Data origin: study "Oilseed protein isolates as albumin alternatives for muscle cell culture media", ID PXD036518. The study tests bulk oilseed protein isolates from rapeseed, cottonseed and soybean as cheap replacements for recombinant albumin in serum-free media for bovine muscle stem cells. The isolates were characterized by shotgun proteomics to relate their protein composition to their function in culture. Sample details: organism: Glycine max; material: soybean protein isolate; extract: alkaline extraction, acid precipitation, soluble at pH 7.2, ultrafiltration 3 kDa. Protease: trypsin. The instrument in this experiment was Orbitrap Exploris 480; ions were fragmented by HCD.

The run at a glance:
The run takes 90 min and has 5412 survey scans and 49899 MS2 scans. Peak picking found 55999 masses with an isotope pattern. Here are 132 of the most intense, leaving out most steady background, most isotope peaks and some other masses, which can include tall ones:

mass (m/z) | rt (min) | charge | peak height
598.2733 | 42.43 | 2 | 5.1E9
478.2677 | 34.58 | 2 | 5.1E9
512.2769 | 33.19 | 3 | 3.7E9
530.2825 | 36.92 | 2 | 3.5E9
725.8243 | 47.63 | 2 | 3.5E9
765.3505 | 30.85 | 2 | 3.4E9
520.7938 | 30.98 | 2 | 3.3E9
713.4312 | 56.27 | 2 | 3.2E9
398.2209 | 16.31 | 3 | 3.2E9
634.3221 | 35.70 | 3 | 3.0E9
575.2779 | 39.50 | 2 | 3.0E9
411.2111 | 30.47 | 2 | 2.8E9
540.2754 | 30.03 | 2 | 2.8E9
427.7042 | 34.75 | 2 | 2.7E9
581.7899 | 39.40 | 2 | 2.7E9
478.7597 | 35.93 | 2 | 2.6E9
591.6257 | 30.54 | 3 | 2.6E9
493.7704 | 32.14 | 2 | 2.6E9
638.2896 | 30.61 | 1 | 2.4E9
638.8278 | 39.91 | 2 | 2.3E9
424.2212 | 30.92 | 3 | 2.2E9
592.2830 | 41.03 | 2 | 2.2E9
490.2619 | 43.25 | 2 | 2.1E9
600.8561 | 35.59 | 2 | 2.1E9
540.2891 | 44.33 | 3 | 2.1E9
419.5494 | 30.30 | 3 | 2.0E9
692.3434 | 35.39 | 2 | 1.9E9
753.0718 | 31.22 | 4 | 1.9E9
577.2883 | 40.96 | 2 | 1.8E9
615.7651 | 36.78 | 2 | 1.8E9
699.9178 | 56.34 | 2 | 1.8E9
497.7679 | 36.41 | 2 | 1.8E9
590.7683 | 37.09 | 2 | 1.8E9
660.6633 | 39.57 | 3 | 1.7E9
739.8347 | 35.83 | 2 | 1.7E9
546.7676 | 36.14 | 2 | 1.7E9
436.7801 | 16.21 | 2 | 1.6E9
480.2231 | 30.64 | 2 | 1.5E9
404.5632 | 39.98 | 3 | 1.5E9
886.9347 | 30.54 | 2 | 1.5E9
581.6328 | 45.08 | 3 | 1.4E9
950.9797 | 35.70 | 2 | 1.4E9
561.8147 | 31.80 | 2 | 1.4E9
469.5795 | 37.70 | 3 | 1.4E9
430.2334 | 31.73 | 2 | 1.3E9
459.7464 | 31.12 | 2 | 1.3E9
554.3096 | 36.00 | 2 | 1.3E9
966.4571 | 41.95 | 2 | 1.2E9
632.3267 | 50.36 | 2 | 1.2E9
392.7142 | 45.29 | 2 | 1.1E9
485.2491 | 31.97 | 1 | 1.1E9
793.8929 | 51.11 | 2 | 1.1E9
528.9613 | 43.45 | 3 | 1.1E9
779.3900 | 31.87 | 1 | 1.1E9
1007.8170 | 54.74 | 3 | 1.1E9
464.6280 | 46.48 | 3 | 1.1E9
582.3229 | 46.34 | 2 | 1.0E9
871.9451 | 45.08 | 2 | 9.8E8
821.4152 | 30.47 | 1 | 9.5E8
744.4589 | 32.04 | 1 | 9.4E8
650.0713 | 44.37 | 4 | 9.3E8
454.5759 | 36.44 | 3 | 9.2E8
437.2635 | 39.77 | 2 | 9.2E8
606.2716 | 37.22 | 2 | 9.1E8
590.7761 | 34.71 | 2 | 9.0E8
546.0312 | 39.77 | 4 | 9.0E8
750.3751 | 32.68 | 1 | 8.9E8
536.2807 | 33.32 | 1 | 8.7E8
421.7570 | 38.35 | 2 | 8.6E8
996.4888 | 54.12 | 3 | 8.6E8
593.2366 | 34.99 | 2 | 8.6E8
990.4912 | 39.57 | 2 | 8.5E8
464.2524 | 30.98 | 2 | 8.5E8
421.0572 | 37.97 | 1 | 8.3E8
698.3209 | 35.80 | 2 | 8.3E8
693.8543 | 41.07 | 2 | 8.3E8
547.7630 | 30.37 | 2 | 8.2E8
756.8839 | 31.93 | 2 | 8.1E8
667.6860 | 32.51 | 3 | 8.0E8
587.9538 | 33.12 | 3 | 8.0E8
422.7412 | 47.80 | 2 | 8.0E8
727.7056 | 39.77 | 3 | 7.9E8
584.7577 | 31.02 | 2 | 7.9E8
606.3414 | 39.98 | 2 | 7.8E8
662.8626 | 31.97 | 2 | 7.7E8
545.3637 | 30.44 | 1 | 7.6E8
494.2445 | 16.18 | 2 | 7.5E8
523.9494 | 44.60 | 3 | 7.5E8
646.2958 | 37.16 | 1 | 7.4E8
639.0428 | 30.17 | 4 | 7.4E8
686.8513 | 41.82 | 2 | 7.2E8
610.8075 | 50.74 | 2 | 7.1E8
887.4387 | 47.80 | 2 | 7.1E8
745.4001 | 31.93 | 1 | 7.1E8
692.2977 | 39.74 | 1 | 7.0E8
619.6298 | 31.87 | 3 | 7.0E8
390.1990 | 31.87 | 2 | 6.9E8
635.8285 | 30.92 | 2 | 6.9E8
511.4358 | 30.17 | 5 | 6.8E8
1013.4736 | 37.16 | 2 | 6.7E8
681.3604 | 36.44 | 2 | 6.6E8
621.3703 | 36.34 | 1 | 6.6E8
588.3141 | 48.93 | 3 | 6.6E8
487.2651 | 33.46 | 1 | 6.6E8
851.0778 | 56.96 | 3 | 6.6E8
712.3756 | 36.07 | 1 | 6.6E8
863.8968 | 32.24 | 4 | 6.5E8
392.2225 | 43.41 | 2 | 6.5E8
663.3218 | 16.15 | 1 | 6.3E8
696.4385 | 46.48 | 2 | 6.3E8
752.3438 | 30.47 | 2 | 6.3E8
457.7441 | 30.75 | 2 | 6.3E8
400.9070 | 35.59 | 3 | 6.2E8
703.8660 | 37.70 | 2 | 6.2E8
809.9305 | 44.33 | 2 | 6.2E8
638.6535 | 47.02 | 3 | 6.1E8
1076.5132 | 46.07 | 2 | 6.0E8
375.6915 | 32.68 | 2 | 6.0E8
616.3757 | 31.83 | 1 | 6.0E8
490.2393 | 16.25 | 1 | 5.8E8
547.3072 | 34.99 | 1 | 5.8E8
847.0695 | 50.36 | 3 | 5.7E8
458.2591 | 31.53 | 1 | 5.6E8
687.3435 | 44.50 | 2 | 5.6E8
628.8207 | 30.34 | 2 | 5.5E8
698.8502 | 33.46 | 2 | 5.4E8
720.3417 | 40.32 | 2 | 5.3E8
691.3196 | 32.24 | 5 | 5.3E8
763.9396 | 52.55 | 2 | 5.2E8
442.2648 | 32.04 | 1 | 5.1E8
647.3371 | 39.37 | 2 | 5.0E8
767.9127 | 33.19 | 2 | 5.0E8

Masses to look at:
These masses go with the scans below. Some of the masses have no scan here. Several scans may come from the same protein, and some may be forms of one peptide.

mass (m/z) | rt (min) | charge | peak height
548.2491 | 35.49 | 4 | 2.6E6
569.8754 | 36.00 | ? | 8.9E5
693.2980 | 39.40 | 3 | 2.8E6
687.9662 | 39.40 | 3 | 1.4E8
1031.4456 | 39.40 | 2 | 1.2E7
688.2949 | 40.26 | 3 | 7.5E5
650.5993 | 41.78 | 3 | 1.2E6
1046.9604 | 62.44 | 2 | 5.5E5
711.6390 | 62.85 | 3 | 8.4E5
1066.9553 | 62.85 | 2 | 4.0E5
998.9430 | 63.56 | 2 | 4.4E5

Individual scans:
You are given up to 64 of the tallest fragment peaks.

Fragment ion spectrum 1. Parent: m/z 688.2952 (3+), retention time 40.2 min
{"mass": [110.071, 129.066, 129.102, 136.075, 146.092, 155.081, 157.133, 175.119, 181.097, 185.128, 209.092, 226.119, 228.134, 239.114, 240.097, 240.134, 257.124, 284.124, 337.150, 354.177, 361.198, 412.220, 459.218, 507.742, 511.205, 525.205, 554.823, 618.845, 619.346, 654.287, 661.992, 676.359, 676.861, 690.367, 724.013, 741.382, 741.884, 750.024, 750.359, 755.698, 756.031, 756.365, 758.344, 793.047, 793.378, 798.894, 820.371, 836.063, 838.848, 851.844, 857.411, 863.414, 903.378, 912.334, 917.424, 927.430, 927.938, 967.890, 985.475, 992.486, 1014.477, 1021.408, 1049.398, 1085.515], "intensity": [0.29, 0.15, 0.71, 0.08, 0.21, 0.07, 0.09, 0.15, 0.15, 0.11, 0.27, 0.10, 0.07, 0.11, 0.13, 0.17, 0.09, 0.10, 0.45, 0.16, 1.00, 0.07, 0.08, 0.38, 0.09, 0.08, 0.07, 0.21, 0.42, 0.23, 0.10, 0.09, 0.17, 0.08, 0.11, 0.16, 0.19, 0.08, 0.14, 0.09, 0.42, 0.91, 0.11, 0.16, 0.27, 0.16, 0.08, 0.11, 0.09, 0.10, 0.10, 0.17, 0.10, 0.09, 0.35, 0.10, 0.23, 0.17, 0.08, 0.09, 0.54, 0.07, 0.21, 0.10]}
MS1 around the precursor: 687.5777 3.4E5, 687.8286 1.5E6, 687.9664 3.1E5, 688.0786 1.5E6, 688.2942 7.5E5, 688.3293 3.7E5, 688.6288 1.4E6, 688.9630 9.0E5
Peak annotations: 175.119 (y(1) +R) | 361.198 (y(2) +W) | 820.371 (y(6)) | 917.424 (y(7) +P) | 459.218 (y(7)^2) | 1014.477 (y(8) +P) | 507.742 (y(8)^2) | 838.848 (y(13)^2) | 967.890 (y(15)^2 +EQ[Deamidated]) | 912.334 (b(7)) | 1049.398 (b(8) +H) | 525.205 (b(8)^2) | 851.844 (b(14)^2) | 240.134 (b(2)-18) | 1021.408 (a(8)) | 654.287 (int. PPASWD) | 110.071 (imm H) | 136.075 (imm Y)
Leading candidate: KEQ[Deamidated]YSC[Carbamidomethyl]DHPPASWDWR [almost certain, 98%]
Source protein: P34 probable thiol protease (P22895)

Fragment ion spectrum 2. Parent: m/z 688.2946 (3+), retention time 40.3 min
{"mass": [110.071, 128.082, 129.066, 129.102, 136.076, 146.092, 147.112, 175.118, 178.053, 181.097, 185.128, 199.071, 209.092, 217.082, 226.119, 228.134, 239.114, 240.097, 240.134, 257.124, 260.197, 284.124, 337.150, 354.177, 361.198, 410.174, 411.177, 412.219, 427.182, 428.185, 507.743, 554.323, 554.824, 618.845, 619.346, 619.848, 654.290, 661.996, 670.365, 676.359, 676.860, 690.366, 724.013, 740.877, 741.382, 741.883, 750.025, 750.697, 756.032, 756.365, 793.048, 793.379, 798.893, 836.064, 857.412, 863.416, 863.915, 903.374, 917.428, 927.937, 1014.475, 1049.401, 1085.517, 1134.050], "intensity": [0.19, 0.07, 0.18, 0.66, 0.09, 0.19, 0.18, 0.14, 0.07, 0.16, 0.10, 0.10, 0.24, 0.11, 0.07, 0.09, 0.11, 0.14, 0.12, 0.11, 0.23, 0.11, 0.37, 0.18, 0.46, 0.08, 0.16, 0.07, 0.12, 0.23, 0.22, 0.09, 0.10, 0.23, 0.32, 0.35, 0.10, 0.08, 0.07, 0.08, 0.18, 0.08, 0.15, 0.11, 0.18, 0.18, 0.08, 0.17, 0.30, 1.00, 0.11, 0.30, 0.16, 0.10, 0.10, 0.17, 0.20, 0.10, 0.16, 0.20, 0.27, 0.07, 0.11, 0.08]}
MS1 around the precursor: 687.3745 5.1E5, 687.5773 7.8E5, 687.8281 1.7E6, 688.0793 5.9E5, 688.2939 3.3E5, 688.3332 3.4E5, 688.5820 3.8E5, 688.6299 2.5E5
The same precursor as scan 1 and at about the same time. Shared peaks include scan 1's b(8), y(1), y(2), y(7), y(8) and y(8)^2.
Peak annotations: 175.118 (y(1) +R) | 361.198 (y(2) +W) | 917.428 (y(7)) | 1014.475 (y(8) +P) | 507.743 (y(8)^2) | 903.374 (y(14)^2) | 1049.401 (b(8)) | 240.134 (b(2)-18) | 110.071 (imm H) | 136.076 (imm Y)
Leading candidate: KEQ[Deamidated]YSC[Carbamidomethyl]DHPPASWDWR [more likely than not, 80%]
Source protein: P34 probable thiol protease (P22895), if the peptide is right

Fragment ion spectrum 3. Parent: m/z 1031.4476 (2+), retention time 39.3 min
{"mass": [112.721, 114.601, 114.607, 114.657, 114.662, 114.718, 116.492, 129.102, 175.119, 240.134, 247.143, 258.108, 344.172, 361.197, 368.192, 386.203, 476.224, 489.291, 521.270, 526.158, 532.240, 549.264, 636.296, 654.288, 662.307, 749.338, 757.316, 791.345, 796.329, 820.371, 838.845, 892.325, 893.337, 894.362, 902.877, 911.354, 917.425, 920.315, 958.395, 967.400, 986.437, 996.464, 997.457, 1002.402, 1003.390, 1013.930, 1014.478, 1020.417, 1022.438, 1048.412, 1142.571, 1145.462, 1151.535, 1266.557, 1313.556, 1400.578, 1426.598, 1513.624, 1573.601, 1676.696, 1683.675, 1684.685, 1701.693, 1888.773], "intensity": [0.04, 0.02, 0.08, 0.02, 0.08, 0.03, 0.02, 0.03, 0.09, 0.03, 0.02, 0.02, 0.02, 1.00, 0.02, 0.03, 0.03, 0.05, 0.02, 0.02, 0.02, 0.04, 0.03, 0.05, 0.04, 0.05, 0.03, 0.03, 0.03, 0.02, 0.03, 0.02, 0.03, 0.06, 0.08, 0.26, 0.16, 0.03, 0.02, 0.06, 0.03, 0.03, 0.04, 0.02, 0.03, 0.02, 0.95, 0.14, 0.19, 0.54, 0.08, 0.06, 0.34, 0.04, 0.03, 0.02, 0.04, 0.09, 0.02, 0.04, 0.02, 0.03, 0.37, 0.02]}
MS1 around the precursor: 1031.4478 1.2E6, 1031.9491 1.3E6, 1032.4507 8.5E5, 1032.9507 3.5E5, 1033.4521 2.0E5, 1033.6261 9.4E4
Compared with scan 1, the neutral mass is about 0.98 Da lighter. Shared peaks include that scan's y(1), y(2), y(6), y(7), y(8) and y(13)^2. Shifted by that mass, divided by the ion's charge: that scan's b(7) to 911.354, b(8) to 1048.412, y(15)^2 to 967.400.
Peak annotations: 175.119 (y(1) +R) | 361.197 (y(2) +W) | 476.224 (y(3) +D) | 662.307 (y(4) +W) | 749.338 (y(5) +S) | 820.371 (y(6) +A) | 917.425 (y(7) +P) | 1014.478 (y(8) +P) | 1151.535 (y(9) +H) | 1266.557 (y(10) +D) | 1426.598 (y(11) +C[Carbamidomethyl]) | 1513.624 (y(12) +S) | 757.316 (y(12)^2) | 1676.696 (y(13) +Y) | 838.845 (y(13)^2) | 902.877 (y(14)^2 +Q) | 967.400 (y(15)^2 +E) | 386.203 (b(3) +KEQ) | 549.264 (b(4) +Y) | 636.296 (b(5) +S) | 796.329 (b(6) +C[Carbamidomethyl]) | 911.354 (b(7) +D) | 1048.412 (b(8) +H) | 1145.462 (b(9) +P) | 1313.556 (b(11) +PA) | 1400.578 (b(12) +S) | 1701.693 (b(14) +WD) | 344.172 (y(2)-17) | 996.464 (y(8)-18) | 997.457 (y(8)-17) | 894.362 (y(14)-17^2) | 958.395 (y(15)-18^2) | 240.134 (b(2)-18) | 368.192 (b(3)-18) | 532.240 (b(4)-17) | 893.337 (b(7)-18) | 1683.675 (b(14)-18) | 521.270 (a(4)) | 1020.417 (a(8)) | 1022.438 (precursor-18^2) | 258.108 (int. EQ) | 526.158 (int. YSC[Carbamidomethyl]D) | 654.288 (int. PPASWD) | 1684.685 (b(14)-18 M+1)
Leading candidate: KEQYSC[Carbamidomethyl]DHPPASWDWR [almost certain, 99%]
Source protein: P34 probable thiol protease (P22895)

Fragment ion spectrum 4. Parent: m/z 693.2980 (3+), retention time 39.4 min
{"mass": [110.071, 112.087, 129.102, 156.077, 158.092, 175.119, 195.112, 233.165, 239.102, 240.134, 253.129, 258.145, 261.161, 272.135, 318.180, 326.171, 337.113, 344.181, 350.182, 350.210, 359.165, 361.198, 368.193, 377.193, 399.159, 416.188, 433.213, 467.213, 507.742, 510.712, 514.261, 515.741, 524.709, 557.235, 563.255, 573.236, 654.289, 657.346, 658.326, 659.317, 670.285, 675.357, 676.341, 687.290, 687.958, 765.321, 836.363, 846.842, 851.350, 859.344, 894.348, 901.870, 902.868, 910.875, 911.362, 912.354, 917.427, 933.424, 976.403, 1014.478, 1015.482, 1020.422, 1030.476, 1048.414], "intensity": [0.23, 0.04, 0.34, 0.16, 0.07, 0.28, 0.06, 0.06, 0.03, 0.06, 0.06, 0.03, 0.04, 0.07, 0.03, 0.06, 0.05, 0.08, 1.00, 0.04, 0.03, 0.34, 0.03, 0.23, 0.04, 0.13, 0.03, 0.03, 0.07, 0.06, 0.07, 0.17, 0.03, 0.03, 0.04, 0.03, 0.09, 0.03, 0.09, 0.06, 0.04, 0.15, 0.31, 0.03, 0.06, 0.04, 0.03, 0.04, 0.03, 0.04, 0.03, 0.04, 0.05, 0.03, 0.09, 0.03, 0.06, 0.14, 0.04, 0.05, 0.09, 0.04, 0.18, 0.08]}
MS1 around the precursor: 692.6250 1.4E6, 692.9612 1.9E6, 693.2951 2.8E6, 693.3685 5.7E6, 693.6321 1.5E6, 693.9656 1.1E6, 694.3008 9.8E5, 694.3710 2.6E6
Peak annotations: 175.119 (y(1) +R) | 377.193 (y(2) +W[Oxidation]) | 765.321 (y(5) +SWD) | 836.363 (y(6) +A) | 933.424 (y(7) +P) | 467.213 (y(7)^2) | 1030.476 (y(8) +P) | 515.741 (y(8)^2) | 846.842 (y(13)^2) | 910.875 (y(14)^2 +Q) | 258.145 (b(2) +KE) | 911.362 (b(7)) | 1048.414 (b(8) +H) | 524.709 (b(8)^2) | 573.236 (b(9)^2 +P) | 851.350 (b(14)^2) | 158.092 (y(1)-17) | 901.870 (y(14)-18^2) | 240.134 (b(2)-18) | 368.193 (b(3)-18) | 1020.422 (a(8)) | 687.290 (precursor-18^3) | 557.235 (int. PASWD) | 654.289 (int. PPASWD) | 110.071 (imm H) | 112.087 (imm R-17)
Leading candidate: KEQYSC[Carbamidomethyl]DHPPASWDW[Oxidation]R [about even, 40%] or KEQYSC[Carbamidomethyl]DHPPASW[Oxidation]DWR [less likely, 35%]
Source protein: P34 probable thiol protease (P22895), if the peptide is right

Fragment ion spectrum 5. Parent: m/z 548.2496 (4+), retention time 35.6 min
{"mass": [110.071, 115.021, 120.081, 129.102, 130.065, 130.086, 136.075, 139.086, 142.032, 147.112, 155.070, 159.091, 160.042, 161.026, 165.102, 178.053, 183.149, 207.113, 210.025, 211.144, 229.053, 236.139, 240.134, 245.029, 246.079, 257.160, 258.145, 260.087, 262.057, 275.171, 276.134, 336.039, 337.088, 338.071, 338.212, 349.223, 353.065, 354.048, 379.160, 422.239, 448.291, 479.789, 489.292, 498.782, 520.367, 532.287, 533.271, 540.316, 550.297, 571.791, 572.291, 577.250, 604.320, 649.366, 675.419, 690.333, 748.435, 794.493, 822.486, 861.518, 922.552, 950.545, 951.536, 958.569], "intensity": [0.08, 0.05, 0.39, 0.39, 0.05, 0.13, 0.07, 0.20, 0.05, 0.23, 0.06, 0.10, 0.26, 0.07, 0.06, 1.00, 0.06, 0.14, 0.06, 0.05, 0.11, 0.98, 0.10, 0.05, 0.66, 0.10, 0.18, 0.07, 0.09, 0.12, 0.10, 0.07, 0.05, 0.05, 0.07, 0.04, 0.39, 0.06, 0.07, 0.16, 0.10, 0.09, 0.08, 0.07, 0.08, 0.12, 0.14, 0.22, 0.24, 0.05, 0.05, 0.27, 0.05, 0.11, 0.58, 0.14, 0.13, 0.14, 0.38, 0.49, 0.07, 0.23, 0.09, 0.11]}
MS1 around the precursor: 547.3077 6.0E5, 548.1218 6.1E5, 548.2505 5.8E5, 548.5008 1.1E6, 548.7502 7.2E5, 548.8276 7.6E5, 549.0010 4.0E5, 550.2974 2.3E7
Peak annotations: 147.112 (y(1) +K) | 489.292 (y(3) +WR) | 604.320 (y(4) +D) | 571.791 (y(9)^2) | 258.145 (b(2) +KE) | 129.102 (y(1)-18) | 130.086 (y(1)-17) | 240.134 (b(2)-18) | 110.071 (imm H) | 136.075 (imm Y) | 159.091 (imm W) | 572.291 (y(9)^2 M+1)
Leading candidate: KEQYSC[Carbamidomethyl]DHPPASWDWRK [highly likely, 90%]
Source protein: P34 probable thiol protease (P22895)

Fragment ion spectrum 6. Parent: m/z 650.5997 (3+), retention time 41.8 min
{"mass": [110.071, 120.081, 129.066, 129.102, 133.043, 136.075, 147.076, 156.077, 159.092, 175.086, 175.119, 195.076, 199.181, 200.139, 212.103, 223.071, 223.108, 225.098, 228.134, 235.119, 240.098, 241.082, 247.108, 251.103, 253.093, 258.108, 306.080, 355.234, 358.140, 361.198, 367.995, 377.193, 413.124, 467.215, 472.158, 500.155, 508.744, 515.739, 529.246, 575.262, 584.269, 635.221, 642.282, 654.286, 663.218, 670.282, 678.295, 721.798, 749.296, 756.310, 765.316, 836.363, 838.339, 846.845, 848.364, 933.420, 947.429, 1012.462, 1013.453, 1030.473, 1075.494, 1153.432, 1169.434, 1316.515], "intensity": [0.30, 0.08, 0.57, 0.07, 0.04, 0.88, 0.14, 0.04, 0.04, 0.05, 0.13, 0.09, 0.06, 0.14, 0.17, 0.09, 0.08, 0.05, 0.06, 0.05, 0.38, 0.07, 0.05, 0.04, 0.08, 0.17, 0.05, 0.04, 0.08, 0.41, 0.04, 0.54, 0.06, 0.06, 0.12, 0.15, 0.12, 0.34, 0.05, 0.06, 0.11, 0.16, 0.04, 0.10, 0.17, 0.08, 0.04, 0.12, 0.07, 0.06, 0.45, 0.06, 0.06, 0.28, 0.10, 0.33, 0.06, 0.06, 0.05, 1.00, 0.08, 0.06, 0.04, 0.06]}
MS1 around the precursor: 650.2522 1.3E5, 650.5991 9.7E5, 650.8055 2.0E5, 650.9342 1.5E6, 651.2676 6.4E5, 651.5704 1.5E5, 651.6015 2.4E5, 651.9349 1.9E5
Peak annotations: 175.119 (y(1) +R) | 377.193 (y(2) +W[Oxidation]) | 678.295 (y(4) +WD) | 836.363 (y(6) +AS) | 933.420 (y(7) +P) | 467.215 (y(7)^2) | 1030.473 (y(8) +P) | 515.739 (y(8)^2) | 584.269 (y(9)^2 +H) | 721.798 (y(11)^2 +C[Carbamidomethyl]D) | 846.845 (y(13)^2 +YS) | 258.108 (b(2) +EQ) | 1012.462 (y(8)-18) | 1013.453 (y(8)-17) | 575.262 (y(9)-18^2) | 756.310 (y(12)-18^2) | 838.339 (y(13)-17^2) | 240.098 (b(2)-18) | 241.082 (b(2)-17) | 223.108 (int. YS-28) | 225.098 (int. DH-28) | 235.119 (int. HP) | 251.103 (int. YS) | 253.093 (int. DH) | 413.124 (int. C[Carbamidomethyl]DH) | 500.155 (int. SC[Carbamidomethyl]DH) | 654.286 (int. PPASWD) | 110.071 (imm H) | 133.043 (imm C(cam)) | 136.075 (imm Y) | 159.092 (imm W)
Leading candidate: EQYSC[Carbamidomethyl]DHPPASWDW[Oxidation]R [less likely, 35%] or EQYSC[Carbamidomethyl]DHPPASW[Oxidation]DWR [less likely, 35%]
Source protein: P34 probable thiol protease (P22895), if the peptide is right

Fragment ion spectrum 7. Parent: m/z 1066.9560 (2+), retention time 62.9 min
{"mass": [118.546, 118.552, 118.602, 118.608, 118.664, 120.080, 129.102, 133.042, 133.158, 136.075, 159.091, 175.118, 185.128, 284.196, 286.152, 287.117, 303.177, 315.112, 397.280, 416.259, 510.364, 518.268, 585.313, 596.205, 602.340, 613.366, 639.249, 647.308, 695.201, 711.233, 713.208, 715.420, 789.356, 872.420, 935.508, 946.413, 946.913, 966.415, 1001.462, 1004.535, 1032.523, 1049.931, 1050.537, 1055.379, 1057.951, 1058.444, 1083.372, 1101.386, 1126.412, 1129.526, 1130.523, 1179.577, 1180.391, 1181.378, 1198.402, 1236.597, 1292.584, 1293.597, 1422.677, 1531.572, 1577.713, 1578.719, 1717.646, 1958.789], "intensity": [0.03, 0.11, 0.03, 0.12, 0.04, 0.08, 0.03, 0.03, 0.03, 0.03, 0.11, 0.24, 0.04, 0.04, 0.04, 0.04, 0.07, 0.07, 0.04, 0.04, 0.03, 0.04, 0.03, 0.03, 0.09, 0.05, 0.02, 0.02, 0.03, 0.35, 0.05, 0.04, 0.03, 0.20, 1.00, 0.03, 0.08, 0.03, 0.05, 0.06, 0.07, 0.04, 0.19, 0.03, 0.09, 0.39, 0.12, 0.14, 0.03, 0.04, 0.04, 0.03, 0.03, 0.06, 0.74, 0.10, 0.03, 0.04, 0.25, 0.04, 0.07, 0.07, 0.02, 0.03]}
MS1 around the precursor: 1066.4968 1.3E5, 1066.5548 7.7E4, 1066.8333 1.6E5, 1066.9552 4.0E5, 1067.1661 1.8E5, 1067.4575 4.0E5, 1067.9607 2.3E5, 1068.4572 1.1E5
Peak annotations: 175.118 (y(1) +R) | 303.177 (y(2) +Q) | 416.259 (y(3) +I) | 602.340 (y(4) +W) | 715.420 (y(5) +I) | 935.508 (y(7) +GY) | 1050.537 (y(8) +D) | 1179.577 (y(9) +E) | 1236.597 (y(10) +G) | 1422.677 (y(11) +W) | 966.415 (y(15)^2) | 596.205 (b(5)) | 711.233 (b(6) +D) | 1083.372 (b(9) +WGE) | 1198.402 (b(10) +D) | 1531.572 (b(13) +GYI) | 1717.646 (b(14) +W) | 1958.789 (b(16) +IQ) | 286.152 (y(2)-17) | 585.313 (y(4)-17) | 1032.523 (y(8)-18) | 1180.391 (b(10)-18) | 1181.378 (b(10)-17) | 1055.379 (a(9)) | 1057.951 (precursor-18^2) | 1058.444 (precursor-17^2) | 136.075 (imm Y) | 159.091 (imm W)
Leading candidate: NSWGEDWGEDGYIWIQR with a sodium ion in place of a proton (+21.982 Da); the site is not settled [highly likely, 90%]
Source protein: a variant or close relative of P34 probable thiol protease (P22895)

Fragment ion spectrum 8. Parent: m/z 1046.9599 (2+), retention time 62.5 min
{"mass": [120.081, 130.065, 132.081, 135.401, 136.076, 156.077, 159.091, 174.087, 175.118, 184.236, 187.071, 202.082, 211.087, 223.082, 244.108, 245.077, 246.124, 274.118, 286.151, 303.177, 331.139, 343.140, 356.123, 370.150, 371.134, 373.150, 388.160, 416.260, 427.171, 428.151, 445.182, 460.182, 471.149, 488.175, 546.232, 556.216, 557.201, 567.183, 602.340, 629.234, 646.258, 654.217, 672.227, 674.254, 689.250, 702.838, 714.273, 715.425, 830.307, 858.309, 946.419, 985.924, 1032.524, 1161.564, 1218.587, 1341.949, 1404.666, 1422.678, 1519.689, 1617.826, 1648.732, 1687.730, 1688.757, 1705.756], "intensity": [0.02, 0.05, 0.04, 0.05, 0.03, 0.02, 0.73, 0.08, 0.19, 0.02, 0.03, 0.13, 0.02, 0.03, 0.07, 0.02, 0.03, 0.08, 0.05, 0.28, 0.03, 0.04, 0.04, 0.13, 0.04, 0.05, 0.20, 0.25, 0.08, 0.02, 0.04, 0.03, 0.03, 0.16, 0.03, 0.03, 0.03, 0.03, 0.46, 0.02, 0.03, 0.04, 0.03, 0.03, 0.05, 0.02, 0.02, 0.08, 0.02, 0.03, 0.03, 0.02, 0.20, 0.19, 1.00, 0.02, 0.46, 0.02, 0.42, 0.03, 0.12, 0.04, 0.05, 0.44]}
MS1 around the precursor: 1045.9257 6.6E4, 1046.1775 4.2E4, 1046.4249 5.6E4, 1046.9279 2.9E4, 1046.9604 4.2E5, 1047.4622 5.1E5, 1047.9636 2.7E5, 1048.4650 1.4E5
Against scan 7, this peptide measures about 39.99 Da lighter. Shared peaks include scan 7's y(1), y(2), y(3), y(4) and y(5). Shifted by that mass, divided by the ion's charge: that scan's y(15)^2 to 946.419.
Peak annotations: 175.118 (y(1) +R) | 303.177 (y(2) +Q) | 416.260 (y(3) +I) | 602.340 (y(4) +W) | 715.425 (y(5) +I) | 1032.524 (y(8) +D[Dehydrated]GY) | 1161.564 (y(9) +E) | 1218.587 (y(10) +G) | 1404.666 (y(11) +W) | 702.838 (y(11)^2) | 1519.689 (y(12) +D) | 1648.732 (y(13) +E) | 1705.756 (y(14) +G) | 946.419 (y(15)^2 +W) | 202.082 (b(2) +NS) | 388.160 (b(3) +W) | 445.182 (b(4) +G) | 689.250 (b(6) +ED) | 286.151 (y(2)-17) | 1687.730 (y(14)-18) | 370.150 (b(3)-18) | 371.134 (b(3)-17) | 427.171 (b(4)-18) | 428.151 (b(4)-17) | 556.216 (b(5)-18) | 557.201 (b(5)-17) | 672.227 (b(6)-17) | 858.309 (b(7)-17) | 174.087 (a(2)) | 187.071 (int. GE) | 244.108 (int. WG) | 245.077 (int. ED) | 246.124 (int. SW-28) | 274.118 (int. SW) | 331.139 (int. SWG) | 373.150 (int. WGE) | 460.182 (int. SWGE) | 488.175 (int. WGED) | 136.076 (imm Y) | 159.091 (imm W)
Leading candidate: NSWGEDWGED[Dehydrated]GYIWIQR [highly likely, 85%]
Source protein: a variant or close relative of P34 probable thiol protease (P22895)

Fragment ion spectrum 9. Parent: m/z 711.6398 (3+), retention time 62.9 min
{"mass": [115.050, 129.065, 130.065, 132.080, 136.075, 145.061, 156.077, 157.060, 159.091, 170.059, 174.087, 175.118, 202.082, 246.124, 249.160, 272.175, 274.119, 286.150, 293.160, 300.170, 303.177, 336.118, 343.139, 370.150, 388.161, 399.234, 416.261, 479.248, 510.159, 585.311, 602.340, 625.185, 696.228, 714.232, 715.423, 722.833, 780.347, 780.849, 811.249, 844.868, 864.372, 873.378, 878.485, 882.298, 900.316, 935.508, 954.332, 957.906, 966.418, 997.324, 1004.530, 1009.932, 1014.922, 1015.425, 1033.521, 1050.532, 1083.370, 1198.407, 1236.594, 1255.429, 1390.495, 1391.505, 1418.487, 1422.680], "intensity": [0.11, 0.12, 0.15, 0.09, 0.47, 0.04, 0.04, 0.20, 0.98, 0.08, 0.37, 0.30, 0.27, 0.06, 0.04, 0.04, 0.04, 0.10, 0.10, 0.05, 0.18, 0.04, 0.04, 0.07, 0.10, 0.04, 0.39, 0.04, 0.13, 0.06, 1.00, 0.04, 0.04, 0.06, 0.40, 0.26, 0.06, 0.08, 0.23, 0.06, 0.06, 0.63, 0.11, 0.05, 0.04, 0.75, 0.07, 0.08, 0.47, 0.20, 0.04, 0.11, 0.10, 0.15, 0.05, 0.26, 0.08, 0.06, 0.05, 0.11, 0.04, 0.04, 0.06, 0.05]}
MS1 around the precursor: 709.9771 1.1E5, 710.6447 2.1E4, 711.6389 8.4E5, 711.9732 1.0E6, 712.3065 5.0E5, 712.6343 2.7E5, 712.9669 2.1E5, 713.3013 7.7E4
Same neutral mass as scan 7, in a different charge state and at about the same time. A modification may sit on another residue here, which would move the fragments between the two sites. Shared peaks include that scan's y(3), y(4), y(5), y(7), y(8), y(10), y(11) and y(15)^2.
Peak annotations: 175.118 (y(1) +R) | 303.177 (y(2) +Q) | 416.261 (y(3) +I) | 602.340 (y(4) +W) | 715.423 (y(5) +I) | 878.485 (y(6) +Y) | 935.508 (y(7) +G) | 1050.532 (y(8) +D) | 1236.594 (y(10) +GE) | 1422.680 (y(11) +W) | 780.347 (y(12)^2 +D[Cation:Na]) | 844.868 (y(13)^2 +E) | 873.378 (y(14)^2 +G) | 966.418 (y(15)^2 +W) | 1009.932 (y(16)^2 +S) | 202.082 (b(2) +NS) | 388.161 (b(3) +W) | 954.332 (b(8)) | 1083.370 (b(9) +E) | 1198.407 (b(10) +D) | 1255.429 (b(11) +G) | 1418.487 (b(12) +Y) | 286.150 (y(2)-17) | 399.234 (y(3)-17) | 585.311 (y(4)-17) | 293.160 (y(4)-17^2) | 864.372 (y(14)-18^2) | 957.906 (y(15)-17^2) | 370.150 (b(3)-18) | 174.087 (a(2)) | 1390.495 (a(12)) | 246.124 (int. SW-28) | 272.175 (int. IW-28) | 274.119 (int. SW) | 300.170 (int. IW) | 336.118 (int. DGY) | 510.159 (int. WGED[Cation:Na]) | 136.075 (imm Y) | 159.091 (imm W) | 780.849 (y(12)^2 M+1) | 1391.505 (a(12) M+1)
Leading candidate: NSWGEDWGEDGYIWIQR with a sodium ion in place of a proton (+21.982 Da) (unlocalised) [highly likely, 90%]
Source protein: a variant or close relative of P34 probable thiol protease (P22895)

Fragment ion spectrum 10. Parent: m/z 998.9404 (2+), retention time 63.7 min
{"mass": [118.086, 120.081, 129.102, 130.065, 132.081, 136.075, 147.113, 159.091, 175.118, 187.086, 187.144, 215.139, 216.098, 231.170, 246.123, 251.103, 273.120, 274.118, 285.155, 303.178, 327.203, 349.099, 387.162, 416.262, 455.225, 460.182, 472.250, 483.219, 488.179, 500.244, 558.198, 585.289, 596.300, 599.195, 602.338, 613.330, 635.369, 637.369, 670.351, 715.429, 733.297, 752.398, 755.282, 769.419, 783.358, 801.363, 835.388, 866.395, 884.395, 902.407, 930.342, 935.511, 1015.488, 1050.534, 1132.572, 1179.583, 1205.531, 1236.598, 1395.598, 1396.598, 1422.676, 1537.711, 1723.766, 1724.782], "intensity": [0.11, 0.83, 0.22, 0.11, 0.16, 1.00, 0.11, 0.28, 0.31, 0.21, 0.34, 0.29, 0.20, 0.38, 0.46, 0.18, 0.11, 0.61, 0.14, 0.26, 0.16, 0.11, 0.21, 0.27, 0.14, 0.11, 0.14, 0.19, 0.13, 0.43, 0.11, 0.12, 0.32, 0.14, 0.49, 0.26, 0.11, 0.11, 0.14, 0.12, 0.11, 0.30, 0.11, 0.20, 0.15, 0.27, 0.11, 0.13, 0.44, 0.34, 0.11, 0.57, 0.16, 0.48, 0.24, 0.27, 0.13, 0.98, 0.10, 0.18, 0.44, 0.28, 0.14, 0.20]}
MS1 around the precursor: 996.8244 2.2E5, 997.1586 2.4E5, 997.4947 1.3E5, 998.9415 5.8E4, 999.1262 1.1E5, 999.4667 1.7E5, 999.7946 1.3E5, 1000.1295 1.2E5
Against scan 8, this peptide measures about 96.04 Da lighter. Recurring here: that scan's y(1), y(2), y(3), y(4) and y(5).
Peak annotations: 175.118 (y(1) +R) | 303.178 (y(2) +Q) | 416.262 (y(3) +I) | 602.338 (y(4) +W) | 715.429 (y(5) +I) | 935.511 (y(7) +GY) | 1050.534 (y(8) +D) | 1179.583 (y(9) +E) | 1236.598 (y(10) +G) | 1422.676 (y(11) +W) | 1537.711 (y(12) +D) | 1723.766 (y(14) +GE) | 274.118 (b(2) +SW) | 460.182 (b(4) +GE) | 246.123 (a(2)) | 488.179 (int. WGED) | 136.075 (imm Y) | 159.091 (imm W) | 1724.782 (y(14) M+1)
Leading candidate: SWGEDWGEDGYIWIQR [almost certain, 99%]
Source protein: a variant or close relative of P34 probable thiol protease (P22895)

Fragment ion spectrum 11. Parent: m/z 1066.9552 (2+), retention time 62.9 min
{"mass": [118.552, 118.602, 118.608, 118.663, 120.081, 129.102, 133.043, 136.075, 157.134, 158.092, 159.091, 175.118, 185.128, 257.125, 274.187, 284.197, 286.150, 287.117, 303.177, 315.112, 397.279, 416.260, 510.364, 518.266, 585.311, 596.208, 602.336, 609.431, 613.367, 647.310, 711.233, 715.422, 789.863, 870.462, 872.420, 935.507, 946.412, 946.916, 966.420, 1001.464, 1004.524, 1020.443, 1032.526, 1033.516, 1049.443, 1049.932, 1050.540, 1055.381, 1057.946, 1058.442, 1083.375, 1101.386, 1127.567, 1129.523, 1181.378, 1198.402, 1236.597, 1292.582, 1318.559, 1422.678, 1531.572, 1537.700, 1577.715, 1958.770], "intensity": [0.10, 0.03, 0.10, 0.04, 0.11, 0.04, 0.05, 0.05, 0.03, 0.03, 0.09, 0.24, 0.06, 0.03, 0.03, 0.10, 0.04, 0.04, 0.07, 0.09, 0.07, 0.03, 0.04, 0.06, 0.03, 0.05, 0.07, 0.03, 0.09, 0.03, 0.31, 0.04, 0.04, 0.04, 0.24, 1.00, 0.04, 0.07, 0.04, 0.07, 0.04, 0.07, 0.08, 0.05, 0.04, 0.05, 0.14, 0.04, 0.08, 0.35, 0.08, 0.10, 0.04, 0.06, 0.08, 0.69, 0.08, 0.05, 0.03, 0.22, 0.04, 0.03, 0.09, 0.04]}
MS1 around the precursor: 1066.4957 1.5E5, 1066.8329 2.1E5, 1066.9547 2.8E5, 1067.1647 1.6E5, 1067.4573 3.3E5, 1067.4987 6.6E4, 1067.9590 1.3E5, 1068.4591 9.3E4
The same precursor as scan 7 and at about the same time. Recurring here: that scan's y(3), y(4), y(5), y(7), y(8), y(10), y(11) and y(15)^2.
Peak annotations: 175.118 (y(1) +R) | 303.177 (y(2) +Q) | 416.260 (y(3) +I) | 602.336 (y(4) +W) | 715.422 (y(5) +I) | 935.507 (y(7) +GY) | 1050.540 (y(8) +D) | 1236.597 (y(10) +GE) | 1422.678 (y(11) +W) | 1537.700 (y(12) +D) | 966.420 (y(15)^2 +WGE[Cation:Na]) | 596.208 (b(5)) | 711.233 (b(6) +D) | 1083.375 (b(9) +WGE) | 1198.402 (b(10) +D) | 1531.572 (b(13) +GYI) | 158.092 (y(1)-17) | 286.150 (y(2)-17) | 585.311 (y(4)-17) | 1032.526 (y(8)-18) | 1033.516 (y(8)-17) | 1181.378 (b(10)-17) | 1055.381 (a(9)) | 1057.946 (precursor-18^2) | 1058.442 (precursor-17^2) | 136.075 (imm Y) | 159.091 (imm W)
Leading candidate: NSWGEDWGEDGYIWIQR with a sodium ion in place of a proton (+21.982 Da) (unlocalised) [highly likely, 90%]
Source protein: a variant or close relative of P34 probable thiol protease (P22895)

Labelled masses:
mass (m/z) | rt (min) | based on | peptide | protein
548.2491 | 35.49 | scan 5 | KEQYSC[Carbamidomethyl]DHPPASWDWRK | P34 probable thiol protease (P22895)
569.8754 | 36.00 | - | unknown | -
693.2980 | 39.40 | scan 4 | KEQYSC[Carbamidomethyl]DHPPASWDW[Oxidation]R (only a guess) | P34 probable thiol protease (P22895), if the peptide is right
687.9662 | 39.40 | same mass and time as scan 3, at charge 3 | KEQYSC[Carbamidomethyl]DHPPASWDWR | P34 probable thiol protease (P22895)
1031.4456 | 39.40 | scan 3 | KEQYSC[Carbamidomethyl]DHPPASWDWR | P34 probable thiol protease (P22895)
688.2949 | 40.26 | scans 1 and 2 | KEQ[Deamidated]YSC[Carbamidomethyl]DHPPASWDWR | P34 probable thiol protease (P22895)
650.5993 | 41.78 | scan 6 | EQYSC[Carbamidomethyl]DHPPASWDW[Oxidation]R (only a guess) | P34 probable thiol protease (P22895), if the peptide is right
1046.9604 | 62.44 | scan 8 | NSWGEDWGED[Dehydrated]GYIWIQR | a variant or close relative of P34 probable thiol protease (P22895)
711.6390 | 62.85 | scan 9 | NSWGEDWGEDGYIWIQR and a sodium ion in place of a proton (+21.982 Da), position not fixed by the fragments | a variant or close relative of P34 probable thiol protease (P22895)
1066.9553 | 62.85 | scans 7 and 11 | NSWGEDWGEDGYIWIQR plus a sodium ion in place of a proton (+21.982 Da), site not determined | a variant or close relative of P34 probable thiol protease (P22895)
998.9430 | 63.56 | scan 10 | SWGEDWGEDGYIWIQR | a variant or close relative of P34 probable thiol protease (P22895)

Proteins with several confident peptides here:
- Scans 1, 3, 5, 7, 8, 9, 10 and 11: 4 peptides of P34 probable thiol protease (P22895) or of its close relatives. Scans 2, 4 and 6 may belong here too.